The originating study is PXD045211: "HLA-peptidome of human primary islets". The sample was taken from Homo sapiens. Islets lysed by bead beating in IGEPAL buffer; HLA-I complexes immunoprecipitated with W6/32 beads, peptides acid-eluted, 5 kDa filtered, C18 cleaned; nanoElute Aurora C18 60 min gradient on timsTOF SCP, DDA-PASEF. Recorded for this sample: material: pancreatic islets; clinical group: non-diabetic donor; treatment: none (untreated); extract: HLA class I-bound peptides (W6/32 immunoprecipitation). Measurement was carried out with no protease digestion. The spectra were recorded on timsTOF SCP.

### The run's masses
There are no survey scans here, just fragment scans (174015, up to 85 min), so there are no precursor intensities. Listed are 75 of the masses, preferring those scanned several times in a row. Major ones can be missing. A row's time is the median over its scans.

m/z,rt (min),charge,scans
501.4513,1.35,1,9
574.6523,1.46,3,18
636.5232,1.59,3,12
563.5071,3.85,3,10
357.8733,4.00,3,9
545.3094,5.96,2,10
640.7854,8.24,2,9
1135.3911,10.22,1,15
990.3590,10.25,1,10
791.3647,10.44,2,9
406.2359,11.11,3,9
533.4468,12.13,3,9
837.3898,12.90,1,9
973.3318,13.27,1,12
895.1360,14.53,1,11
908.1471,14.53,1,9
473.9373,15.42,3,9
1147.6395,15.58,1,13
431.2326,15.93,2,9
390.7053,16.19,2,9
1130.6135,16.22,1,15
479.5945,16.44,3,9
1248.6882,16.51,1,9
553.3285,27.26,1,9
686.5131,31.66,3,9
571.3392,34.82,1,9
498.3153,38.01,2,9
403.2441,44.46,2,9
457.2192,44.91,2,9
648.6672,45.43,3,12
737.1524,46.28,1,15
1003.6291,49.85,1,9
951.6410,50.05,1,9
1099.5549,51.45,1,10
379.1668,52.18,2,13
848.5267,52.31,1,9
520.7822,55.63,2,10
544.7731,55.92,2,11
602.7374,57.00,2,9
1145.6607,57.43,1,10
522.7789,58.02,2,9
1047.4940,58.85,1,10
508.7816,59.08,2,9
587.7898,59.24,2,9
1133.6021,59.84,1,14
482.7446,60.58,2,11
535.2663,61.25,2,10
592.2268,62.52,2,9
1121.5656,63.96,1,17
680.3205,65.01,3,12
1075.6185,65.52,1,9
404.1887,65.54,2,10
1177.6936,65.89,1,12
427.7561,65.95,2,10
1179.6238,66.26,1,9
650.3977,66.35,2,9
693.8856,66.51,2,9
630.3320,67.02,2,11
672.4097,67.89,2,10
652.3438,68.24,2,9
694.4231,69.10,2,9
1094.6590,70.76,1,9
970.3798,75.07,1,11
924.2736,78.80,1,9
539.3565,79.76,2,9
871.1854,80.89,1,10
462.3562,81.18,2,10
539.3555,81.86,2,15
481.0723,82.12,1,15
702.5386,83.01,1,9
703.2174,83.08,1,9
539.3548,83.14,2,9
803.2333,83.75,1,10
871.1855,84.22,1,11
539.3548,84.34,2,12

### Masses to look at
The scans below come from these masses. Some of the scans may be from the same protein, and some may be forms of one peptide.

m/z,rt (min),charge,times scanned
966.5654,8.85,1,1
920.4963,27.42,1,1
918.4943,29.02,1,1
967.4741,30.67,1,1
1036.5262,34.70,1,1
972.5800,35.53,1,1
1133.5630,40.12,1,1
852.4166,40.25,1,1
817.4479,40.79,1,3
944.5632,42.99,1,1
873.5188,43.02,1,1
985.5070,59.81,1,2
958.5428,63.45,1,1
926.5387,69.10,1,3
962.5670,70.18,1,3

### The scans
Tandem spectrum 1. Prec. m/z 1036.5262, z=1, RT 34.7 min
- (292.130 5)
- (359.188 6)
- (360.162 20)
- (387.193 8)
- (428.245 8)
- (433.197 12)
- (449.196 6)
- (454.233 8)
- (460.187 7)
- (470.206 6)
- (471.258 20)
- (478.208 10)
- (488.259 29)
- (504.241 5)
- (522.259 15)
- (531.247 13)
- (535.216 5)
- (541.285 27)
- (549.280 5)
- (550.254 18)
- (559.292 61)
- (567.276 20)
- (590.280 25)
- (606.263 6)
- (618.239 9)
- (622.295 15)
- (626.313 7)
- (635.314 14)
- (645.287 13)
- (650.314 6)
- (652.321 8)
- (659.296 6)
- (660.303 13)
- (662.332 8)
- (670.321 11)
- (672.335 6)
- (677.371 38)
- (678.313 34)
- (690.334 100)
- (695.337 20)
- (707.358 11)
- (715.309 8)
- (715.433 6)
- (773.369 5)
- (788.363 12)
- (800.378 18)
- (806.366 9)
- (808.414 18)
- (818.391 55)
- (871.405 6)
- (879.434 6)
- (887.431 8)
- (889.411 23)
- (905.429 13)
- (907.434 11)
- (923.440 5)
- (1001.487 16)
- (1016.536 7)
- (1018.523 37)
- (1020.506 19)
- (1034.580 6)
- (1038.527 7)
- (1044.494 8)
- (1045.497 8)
Fragment matches:
549.280 → y5
677.371 → y6 +K
808.414 → y7 +M
360.162 → b3 +EVM
488.259 → b4 +K
559.292 → b5 +A
690.334 → b6 +M
818.391 → b7 +Q
905.429 → b8 +S
541.285 → b5-H2O
672.335 → b6-H2O
800.378 → b7-H2O
887.431 → b8-H2O
1018.523 → precursor-H2O
Putative peptide: EVMKAMQSL 99%

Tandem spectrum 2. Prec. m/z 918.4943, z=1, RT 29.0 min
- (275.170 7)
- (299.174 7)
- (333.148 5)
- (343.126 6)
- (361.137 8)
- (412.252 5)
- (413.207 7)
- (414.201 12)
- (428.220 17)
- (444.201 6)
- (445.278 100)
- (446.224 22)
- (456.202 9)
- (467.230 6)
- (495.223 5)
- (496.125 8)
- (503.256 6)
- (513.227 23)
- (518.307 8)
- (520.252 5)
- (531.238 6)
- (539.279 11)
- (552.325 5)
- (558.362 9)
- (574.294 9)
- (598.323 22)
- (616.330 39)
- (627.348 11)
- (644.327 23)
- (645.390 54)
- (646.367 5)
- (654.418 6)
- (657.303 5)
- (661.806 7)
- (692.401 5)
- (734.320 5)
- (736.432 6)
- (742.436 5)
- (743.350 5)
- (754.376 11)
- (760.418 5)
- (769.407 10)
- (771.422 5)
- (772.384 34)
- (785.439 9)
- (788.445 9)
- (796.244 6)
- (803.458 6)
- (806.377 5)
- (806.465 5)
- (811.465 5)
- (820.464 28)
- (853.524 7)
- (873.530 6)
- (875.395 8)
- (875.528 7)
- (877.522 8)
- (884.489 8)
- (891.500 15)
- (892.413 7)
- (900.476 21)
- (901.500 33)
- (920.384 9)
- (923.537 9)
Fragment matches:
275.170 → y2 +QK
445.278 → y4 +GL
558.362 → y5 +I
645.390 → y6 +S
760.418 → y7 +D
361.137 → b4
531.238 → b6 +IG
644.327 → b7 +L
772.384 → b8 +Q
343.126 → b4-H2O
456.202 → b5-H2O
513.227 → b6-H2O
754.376 → b8-H2O
616.330 → a7
900.476 → precursor-H2O
299.174 → internal GLQ
412.252 → internal IGLQ
Putative peptide: ASDSIGLQK 99%

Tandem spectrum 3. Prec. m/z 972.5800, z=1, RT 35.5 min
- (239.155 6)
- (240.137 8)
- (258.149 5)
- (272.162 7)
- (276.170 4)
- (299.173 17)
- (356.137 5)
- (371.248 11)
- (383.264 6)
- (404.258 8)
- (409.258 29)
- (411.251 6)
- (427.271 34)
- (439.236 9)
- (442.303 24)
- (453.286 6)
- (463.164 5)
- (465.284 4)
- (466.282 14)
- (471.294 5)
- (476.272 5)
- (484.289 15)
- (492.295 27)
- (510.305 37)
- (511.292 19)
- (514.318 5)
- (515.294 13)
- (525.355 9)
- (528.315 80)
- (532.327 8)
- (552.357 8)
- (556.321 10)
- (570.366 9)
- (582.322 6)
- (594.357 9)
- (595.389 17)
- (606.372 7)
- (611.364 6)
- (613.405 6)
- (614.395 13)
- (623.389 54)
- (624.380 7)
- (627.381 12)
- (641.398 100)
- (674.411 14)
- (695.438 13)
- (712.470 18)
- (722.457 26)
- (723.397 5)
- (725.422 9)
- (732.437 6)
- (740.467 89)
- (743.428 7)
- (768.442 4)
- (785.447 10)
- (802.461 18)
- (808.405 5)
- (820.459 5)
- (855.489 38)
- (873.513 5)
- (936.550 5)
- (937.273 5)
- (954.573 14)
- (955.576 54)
Fragment matches:
674.411 → y6
802.461 → y7 +Q
299.173 → b3 +GLQ
427.271 → b4 +K
528.315 → b5 +T
641.398 → b6 +L
740.467 → b7 +V
855.489 → b8 +D
785.447 → y7-NH3
409.258 → b4-H2O
510.305 → b5-H2O
511.292 → b5-NH3
623.389 → b6-H2O
624.380 → b6-NH3
722.457 → b7-H2O
613.405 → a6
712.470 → a7
954.573 → precursor-H2O
442.303 → internal KTLV
471.294 → internal LQKT
Putative peptide: GLQKTLVDV 99%

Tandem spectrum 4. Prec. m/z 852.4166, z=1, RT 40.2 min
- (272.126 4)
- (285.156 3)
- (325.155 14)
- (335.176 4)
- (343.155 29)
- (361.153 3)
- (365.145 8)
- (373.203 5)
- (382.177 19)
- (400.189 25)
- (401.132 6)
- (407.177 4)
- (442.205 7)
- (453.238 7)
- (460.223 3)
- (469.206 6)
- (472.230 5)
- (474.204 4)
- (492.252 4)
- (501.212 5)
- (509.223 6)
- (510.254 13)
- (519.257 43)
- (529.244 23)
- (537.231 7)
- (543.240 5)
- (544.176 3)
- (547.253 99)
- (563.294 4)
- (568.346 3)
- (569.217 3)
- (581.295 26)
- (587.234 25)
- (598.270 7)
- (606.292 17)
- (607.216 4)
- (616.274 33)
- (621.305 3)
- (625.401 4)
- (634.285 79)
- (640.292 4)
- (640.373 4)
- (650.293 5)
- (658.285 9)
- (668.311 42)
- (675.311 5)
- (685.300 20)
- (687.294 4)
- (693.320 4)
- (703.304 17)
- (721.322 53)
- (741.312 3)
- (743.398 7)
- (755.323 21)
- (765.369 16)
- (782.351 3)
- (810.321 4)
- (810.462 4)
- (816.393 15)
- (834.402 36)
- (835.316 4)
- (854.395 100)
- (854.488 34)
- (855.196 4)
Fragment matches:
453.238 → y4
510.254 → y5 +G
581.295 → y6 +A
668.311 → y7 +S
765.369 → y8 +P
272.126 → b3 +SPS
343.155 → b4 +A
400.189 → b5 +G
547.253 → b6 +F
634.285 → b7 +S
721.322 → b8 +S
492.252 → y5-H2O
563.294 → y6-H2O
650.293 → y7-H2O
325.155 → b4-H2O
382.177 → b5-H2O
529.244 → b6-H2O
616.274 → b7-H2O
703.304 → b8-H2O
519.257 → a6
606.292 → a7
693.320 → a8
834.402 → precursor-H2O
460.223 → internal PSAGF
Putative peptide: SPSAGFSSL 99%

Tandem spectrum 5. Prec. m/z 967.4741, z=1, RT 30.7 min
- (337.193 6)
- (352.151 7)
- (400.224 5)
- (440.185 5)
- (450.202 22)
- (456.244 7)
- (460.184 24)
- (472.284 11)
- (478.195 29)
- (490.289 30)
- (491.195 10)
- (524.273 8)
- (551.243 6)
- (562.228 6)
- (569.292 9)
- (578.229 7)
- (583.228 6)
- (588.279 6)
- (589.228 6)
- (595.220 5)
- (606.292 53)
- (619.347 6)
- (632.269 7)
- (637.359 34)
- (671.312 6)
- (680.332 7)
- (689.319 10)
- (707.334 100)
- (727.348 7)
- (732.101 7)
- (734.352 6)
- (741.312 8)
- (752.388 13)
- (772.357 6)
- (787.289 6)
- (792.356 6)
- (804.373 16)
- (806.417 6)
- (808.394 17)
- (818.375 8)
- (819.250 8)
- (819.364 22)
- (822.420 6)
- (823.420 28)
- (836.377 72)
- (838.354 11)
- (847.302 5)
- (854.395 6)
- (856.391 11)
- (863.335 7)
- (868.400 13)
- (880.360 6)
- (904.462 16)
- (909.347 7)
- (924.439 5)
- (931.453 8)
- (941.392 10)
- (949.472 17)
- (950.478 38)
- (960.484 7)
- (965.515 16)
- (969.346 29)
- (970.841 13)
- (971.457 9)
Fragment matches:
490.289 → y4
637.359 → y5 +F
752.388 → y6 +D
823.420 → y7 +A
478.195 → b5
606.292 → b6 +K
707.334 → b7 +T
836.377 → b8 +E
472.284 → y4-H2O
619.347 → y5-H2O
460.184 → b5-H2O
588.279 → b6-H2O
689.319 → b7-H2O
818.375 → b8-H2O
819.364 → b8-NH3
450.202 → a5
808.394 → a8
949.472 → precursor-H2O
Putative peptide: GSADFKTEL 99%

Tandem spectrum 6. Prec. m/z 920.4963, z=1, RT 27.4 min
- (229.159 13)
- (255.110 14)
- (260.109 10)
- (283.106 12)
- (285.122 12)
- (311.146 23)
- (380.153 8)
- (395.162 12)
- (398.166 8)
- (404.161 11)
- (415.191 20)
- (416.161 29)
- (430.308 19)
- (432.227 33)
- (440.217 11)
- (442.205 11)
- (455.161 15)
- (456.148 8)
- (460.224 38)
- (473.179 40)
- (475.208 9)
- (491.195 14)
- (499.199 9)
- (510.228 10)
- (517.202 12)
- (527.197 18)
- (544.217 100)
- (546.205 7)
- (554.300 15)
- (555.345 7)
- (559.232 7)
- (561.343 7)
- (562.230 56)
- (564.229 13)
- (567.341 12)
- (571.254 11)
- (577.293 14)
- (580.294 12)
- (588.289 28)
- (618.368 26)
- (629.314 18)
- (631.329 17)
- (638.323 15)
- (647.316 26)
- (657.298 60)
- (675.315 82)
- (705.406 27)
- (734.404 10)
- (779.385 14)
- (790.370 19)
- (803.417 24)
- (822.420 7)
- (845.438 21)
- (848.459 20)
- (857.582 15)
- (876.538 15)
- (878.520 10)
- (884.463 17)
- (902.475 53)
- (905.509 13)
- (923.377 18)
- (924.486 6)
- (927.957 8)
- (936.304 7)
Fragment matches:
430.308 → y4
561.343 → y5 +M
618.368 → y6 +G
705.406 → y7 +S
491.195 → b5
562.230 → b6 +A
675.315 → b7 +L
803.417 → b8 +K
473.179 → b5-H2O
544.217 → b6-H2O
657.298 → b7-H2O
647.316 → a7
902.475 → precursor-H2O
260.109 → internal GMA
404.161 → internal QSGM
Putative peptide: SQSGMALKV 99%

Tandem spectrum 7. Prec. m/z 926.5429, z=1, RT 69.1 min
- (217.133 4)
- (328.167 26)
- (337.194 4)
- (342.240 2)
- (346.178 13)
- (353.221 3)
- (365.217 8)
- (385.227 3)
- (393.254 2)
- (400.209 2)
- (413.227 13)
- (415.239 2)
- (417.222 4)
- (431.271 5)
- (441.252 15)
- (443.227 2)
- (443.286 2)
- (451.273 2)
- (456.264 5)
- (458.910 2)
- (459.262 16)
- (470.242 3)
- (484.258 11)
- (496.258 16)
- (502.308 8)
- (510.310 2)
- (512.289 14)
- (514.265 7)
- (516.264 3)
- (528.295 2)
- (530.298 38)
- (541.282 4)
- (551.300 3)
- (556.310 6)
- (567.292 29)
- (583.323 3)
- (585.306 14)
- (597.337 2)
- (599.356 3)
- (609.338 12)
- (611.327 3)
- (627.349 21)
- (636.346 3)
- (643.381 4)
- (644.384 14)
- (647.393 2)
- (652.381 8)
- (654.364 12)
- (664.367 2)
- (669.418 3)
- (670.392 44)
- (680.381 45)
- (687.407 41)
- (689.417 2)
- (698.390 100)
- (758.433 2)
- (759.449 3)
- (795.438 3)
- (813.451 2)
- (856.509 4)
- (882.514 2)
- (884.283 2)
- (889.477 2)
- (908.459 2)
Fragment matches:
342.240 → y3 +LPL
443.286 → y4 +T
687.407 → y6 +PF
758.433 → y7 +A
337.194 → b4
484.258 → b5 +F
585.306 → b6 +T
698.390 → b7 +L
795.438 → b8 +P
669.418 → y6-H2O
567.292 → b6-H2O
680.381 → b7-H2O
456.264 → a5
670.392 → a7
328.167 → internal PFT-H2O
346.178 → internal PFT
459.262 → internal PFTL
514.265 → internal PAPFT
556.310 → internal PFTLP
627.349 → internal PAPFTL
Putative peptide: APAPFTLPL 99%

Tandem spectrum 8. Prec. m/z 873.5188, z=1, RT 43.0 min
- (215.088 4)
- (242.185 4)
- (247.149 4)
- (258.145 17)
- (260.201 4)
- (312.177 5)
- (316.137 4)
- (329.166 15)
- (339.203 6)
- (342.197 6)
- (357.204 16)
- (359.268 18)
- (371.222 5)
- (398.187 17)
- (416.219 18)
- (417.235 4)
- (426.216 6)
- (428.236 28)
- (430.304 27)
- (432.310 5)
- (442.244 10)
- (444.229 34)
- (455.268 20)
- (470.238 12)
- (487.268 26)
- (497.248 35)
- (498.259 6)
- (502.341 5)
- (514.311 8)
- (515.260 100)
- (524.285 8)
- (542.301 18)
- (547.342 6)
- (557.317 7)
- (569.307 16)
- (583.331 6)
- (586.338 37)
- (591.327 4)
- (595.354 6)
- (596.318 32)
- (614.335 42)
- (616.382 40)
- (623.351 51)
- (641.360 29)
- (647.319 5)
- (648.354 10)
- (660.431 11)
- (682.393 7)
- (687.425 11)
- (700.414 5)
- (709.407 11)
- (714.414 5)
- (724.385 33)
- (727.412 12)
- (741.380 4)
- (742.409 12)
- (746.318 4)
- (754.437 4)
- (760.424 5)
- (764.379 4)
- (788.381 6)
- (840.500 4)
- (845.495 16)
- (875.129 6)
Fragment matches:
260.201 → y2 +LK
359.268 → y3 +V
430.304 → y4 +A
616.382 → y5 +W
687.425 → y6 +A
258.145 → b3 +SVA
444.229 → b4 +W
515.260 → b5 +A
614.335 → b6 +V
727.412 → b7 +L
242.185 → y2-H2O
426.216 → b4-H2O
497.248 → b5-H2O
596.318 → b6-H2O
709.407 → b7-H2O
487.268 → a5
586.338 → a6
329.166 → internal AWA
428.236 → internal VAWA
498.259 → b5-H2O isotope
Putative peptide: SVAWAVLK 95%

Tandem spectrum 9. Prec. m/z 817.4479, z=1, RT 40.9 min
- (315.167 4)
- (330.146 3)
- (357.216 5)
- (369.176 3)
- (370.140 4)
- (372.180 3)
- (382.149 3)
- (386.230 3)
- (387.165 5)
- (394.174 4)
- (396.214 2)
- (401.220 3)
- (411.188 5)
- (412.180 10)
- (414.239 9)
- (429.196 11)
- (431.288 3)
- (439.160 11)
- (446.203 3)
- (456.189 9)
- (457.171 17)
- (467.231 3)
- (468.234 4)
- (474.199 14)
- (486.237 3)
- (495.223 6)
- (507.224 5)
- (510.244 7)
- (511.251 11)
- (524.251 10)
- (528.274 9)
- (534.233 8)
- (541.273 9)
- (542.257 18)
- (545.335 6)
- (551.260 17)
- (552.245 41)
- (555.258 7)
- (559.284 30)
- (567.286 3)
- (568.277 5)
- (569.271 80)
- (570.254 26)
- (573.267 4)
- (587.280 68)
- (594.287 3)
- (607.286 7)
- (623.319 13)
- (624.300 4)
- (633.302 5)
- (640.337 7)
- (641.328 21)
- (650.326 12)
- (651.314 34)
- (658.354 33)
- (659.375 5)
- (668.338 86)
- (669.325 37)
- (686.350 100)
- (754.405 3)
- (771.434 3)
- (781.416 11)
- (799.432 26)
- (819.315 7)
Fragment matches:
431.288 → y4
545.335 → y6 +GG
659.375 → y7 +N
330.146 → b4
387.165 → b5 +G
474.199 → b6 +S
587.280 → b7 +L
686.350 → b8 +V
370.140 → b5-NH3
456.189 → b6-H2O
457.171 → b6-NH3
569.271 → b7-H2O
570.254 → b7-NH3
668.338 → b8-H2O
669.325 → b8-NH3
446.203 → a6
559.284 → a7
658.354 → a8
799.432 → precursor-H2O
315.167 → internal GGSL
357.216 → internal GSLV
Putative peptide: GTNGGSLVL 99%

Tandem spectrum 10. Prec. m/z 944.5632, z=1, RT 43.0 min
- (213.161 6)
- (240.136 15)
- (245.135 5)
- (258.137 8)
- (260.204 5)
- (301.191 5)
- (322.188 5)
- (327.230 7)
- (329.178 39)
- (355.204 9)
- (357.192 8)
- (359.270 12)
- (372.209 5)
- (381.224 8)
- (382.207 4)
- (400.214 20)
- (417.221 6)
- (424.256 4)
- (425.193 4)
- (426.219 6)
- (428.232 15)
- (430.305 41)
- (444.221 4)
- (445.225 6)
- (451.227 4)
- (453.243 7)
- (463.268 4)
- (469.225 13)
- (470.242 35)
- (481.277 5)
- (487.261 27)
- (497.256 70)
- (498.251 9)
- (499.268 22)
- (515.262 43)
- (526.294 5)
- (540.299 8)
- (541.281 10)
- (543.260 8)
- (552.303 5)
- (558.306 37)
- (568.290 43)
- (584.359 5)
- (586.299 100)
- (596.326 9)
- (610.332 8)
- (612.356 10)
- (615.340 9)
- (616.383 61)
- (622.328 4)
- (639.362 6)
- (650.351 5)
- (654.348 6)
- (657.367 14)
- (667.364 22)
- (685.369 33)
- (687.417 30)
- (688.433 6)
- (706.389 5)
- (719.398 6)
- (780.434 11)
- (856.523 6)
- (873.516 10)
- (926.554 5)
Compared with scan 8, the neutral mass is about 71.04 Da heavier. Shared peaks include that scan's y2, y3, y4, y5 and y6. Moved by the same mass: that scan's b4 to 515.262 (b5 here), b5 to 586.299 (b6 here), b6 to 685.369 (b7 here).
Fragment matches:
260.204 → y2 +LK
359.270 → y3 +V
430.305 → y4 +A
616.383 → y5 +W
687.417 → y6 +A
873.516 → y8 +SV
258.137 → b3 +ASV
329.178 → b4 +A
515.262 → b5 +W
586.299 → b6 +A
685.369 → b7 +V
497.256 → b5-H2O
568.290 → b6-H2O
667.364 → b7-H2O
780.434 → b8-H2O
301.191 → a4
487.261 → a5
558.306 → a6
657.367 → a7
926.554 → precursor-H2O
213.161 → internal VL
357.192 → internal VAW
428.232 → internal VAWA
444.221 → internal SVAW
498.251 → b5-H2O isotope
Putative peptide: ASVAWAVLK 99%

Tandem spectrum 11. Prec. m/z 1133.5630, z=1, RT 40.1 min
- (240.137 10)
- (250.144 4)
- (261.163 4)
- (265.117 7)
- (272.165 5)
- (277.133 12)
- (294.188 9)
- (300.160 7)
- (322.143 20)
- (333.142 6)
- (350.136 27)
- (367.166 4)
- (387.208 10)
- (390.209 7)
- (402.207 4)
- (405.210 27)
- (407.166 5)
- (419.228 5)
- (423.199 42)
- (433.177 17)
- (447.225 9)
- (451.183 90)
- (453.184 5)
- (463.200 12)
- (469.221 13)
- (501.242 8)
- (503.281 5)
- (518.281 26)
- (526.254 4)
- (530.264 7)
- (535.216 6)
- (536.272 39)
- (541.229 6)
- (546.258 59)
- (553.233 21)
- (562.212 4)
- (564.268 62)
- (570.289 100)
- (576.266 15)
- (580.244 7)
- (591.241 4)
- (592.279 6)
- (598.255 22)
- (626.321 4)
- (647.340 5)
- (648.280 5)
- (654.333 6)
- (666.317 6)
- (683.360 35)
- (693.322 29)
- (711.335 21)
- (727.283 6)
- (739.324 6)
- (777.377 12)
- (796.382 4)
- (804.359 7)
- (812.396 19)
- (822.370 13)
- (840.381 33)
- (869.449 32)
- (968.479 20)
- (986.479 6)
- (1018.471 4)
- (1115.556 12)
Fragment matches:
294.188 → y2 +KF
570.289 → y4 +FE
683.360 → y5 +I
812.396 → y6 +E
869.449 → y7 +G
265.117 → b2 +TY
322.143 → b3 +G
451.183 → b4 +E
564.268 → b5 +I
711.335 → b6 +F
840.381 → b7 +E
968.479 → b8 +K
405.210 → y3-H2O
433.177 → b4-H2O
546.258 → b5-H2O
693.322 → b6-H2O
822.370 → b7-H2O
536.272 → a5
1115.556 → precursor-H2O
261.163 → internal IF
300.160 → internal GEI
350.136 → internal YGE
390.209 → internal EIF
447.225 → internal GEIF
Putative peptide: TYGEIFEKF 99%

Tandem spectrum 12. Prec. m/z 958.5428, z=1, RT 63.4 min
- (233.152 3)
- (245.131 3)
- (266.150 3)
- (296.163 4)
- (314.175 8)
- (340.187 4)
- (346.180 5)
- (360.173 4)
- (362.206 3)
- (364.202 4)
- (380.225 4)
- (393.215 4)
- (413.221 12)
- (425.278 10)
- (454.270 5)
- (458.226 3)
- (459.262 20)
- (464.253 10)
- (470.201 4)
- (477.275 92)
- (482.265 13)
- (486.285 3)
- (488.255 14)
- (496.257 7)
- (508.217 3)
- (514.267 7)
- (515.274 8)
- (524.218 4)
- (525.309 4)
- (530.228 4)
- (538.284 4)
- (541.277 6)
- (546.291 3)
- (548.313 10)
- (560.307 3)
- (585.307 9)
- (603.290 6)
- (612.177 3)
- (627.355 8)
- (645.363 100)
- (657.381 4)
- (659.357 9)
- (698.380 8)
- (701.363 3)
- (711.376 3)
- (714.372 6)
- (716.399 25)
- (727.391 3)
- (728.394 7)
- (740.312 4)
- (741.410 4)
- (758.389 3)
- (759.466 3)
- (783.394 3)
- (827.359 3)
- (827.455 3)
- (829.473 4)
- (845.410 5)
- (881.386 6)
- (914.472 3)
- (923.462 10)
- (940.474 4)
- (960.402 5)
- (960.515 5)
Fragment matches:
233.152 → y2 +TL
380.225 → y3 +F
477.275 → y4 +P
548.313 → y5 +A
645.363 → y6 +P
716.399 → y7 +A
829.473 → y8 +L
314.175 → b3 +ELA
482.265 → b5 +PA
827.455 → b8 +PFT
362.206 → y3-H2O
459.262 → y4-H2O
627.355 → y6-H2O
698.380 → y7-H2O
393.215 → b4-H2O
464.253 → b5-H2O
454.270 → a5
245.131 → internal PF
266.150 → internal PAP
346.180 → internal PFT
413.221 → internal PAPF
514.267 → internal PAPFT
Putative peptide: ELAPAPFTL 99%

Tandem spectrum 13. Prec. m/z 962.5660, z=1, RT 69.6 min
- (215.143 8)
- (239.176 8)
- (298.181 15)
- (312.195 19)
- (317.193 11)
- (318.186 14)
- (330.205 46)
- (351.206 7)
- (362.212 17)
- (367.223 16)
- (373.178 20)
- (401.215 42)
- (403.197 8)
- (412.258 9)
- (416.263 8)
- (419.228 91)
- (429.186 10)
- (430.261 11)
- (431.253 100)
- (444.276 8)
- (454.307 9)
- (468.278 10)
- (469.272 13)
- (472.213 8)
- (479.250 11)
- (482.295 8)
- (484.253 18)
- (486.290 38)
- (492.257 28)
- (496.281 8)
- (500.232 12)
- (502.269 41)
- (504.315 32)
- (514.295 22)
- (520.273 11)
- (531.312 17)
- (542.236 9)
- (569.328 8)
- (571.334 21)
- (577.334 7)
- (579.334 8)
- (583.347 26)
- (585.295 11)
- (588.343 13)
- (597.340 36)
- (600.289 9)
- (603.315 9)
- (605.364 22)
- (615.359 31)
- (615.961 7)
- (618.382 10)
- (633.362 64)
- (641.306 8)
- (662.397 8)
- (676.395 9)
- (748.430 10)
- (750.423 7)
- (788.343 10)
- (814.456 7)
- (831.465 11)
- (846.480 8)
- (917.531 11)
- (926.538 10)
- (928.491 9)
Fragment matches:
330.205 → y3 +PTL
431.253 → y4 +T
748.430 → y7 +FGL
215.143 → b2 +TL
362.212 → b3 +F
419.228 → b4 +G
633.362 → b6 +LT
831.465 → b8 +PT
312.195 → y3-H2O
583.347 → y6-H2O
401.215 → b4-H2O
514.295 → b5-H2O
615.359 → b6-H2O
605.364 → a6
318.186 → internal LFG
Putative peptide: TLFGLTPTL 99%

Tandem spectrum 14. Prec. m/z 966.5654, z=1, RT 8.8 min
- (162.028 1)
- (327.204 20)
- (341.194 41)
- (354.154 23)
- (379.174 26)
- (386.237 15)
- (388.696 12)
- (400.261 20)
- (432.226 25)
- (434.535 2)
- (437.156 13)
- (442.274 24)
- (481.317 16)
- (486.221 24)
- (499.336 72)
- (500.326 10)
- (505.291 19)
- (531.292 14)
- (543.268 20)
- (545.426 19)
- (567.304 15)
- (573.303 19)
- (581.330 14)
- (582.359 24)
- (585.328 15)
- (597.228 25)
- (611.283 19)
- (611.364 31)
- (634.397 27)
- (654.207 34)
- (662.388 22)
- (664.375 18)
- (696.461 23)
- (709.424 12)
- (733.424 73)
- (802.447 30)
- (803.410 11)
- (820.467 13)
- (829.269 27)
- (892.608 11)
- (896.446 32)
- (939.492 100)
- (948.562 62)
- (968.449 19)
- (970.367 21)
Fragment matches:
581.330 → y5
709.424 → y6 +K
386.237 → b4
662.388 → b6 +LY
733.424 → b7 +A
481.317 → b5-H2O
802.447 → b8-H2O
634.397 → a6
948.562 → precursor-H2O
Putative peptide: AVSKLYASK 99%

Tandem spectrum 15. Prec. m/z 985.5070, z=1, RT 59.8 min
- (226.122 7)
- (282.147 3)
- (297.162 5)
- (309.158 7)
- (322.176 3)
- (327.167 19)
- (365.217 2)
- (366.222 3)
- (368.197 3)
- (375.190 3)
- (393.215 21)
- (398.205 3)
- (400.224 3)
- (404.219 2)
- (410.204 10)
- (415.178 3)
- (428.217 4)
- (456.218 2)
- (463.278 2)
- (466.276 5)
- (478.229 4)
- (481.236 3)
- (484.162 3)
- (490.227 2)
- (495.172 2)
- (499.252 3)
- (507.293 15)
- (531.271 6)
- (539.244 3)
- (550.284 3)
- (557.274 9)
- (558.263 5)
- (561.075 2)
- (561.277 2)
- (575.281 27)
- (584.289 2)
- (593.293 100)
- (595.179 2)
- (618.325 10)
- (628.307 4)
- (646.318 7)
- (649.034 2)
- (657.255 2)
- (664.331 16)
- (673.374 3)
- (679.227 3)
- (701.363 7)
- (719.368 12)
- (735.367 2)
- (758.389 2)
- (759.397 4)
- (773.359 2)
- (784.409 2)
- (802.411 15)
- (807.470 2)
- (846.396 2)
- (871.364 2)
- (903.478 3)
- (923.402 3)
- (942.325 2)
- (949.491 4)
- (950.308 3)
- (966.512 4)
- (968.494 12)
Fragment matches:
593.293 → y5
664.331 → y6 +A
322.176 → b3 +[Gln->pyro-Glu]-QPI
393.215 → b4 +A
618.325 → b6 +PQ
719.368 → b7 +T
478.229 → y4-H2O
575.281 → y5-H2O
646.318 → y6-H2O
759.397 → y7-H2O
701.363 → b7-H2O
802.411 → b8-H2O
365.217 → a4
226.122 → internal PQ
309.158 → internal PQT-H2O
327.167 → internal PQT
398.205 → internal APQT
428.217 → internal PQTT
507.293 → internal PIAPQ
Putative peptide: [Gln->pyro-Glu]-QPIAPQTTF 99%

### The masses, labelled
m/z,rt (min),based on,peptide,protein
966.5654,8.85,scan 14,AVSKLYASK,CHMP3
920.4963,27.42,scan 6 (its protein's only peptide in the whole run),SQSGMALKV,RAI2 (rests on one peptide)
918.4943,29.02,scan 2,ASDSIGLQK,MYZAP
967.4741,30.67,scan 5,GSADFKTEL,ETF1
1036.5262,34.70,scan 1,EVMKAMQSL,CHMP3
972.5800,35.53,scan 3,GLQKTLVDV,MYZAP
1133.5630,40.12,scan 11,TYGEIFEKF,NDUFC2
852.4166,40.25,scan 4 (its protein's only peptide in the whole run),SPSAGFSSL,RPS6KL1 (rests on one peptide)
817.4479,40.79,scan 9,GTNGGSLVL,BACE2
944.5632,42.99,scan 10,ASVAWAVLK,CNTNAP3B (or a close relative)
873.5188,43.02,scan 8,SVAWAVLK,CNTNAP3B (or a close relative)
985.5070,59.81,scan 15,[Gln->pyro-Glu]-QPIAPQTTF,CCAR1
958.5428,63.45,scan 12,ELAPAPFTL,BACE2
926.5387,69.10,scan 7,APAPFTLPL,BACE2
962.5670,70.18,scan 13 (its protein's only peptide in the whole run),TLFGLTPTL,SCAP (rests on one peptide)

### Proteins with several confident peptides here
- Scans 1 and 14: 2 peptides of Charged multivesicular body protein 3 (CHMP3, Q9Y3E7). These scans cover residues 73-81 and 109-117 of its 222 residues.
- Scans 2 and 3: 2 peptides of Myocardial zonula adherens protein (MYZAP, P0CAP1). These scans cover residues 168-181 of its 466 residues.
- Scans 7, 9 and 12: 3 peptides of Beta-secretase 2 (BACE2, Q9Y5Z0). These scans cover residues 23-33 and 243-251 of its 518 residues.
- Scans 8 and 10: 2 peptides of Contactin-associated protein-like 3B (CNTNAP3B, Q96NU0). These scans cover residues 2-10 of its 1288 residues. Each could also come from a close relative.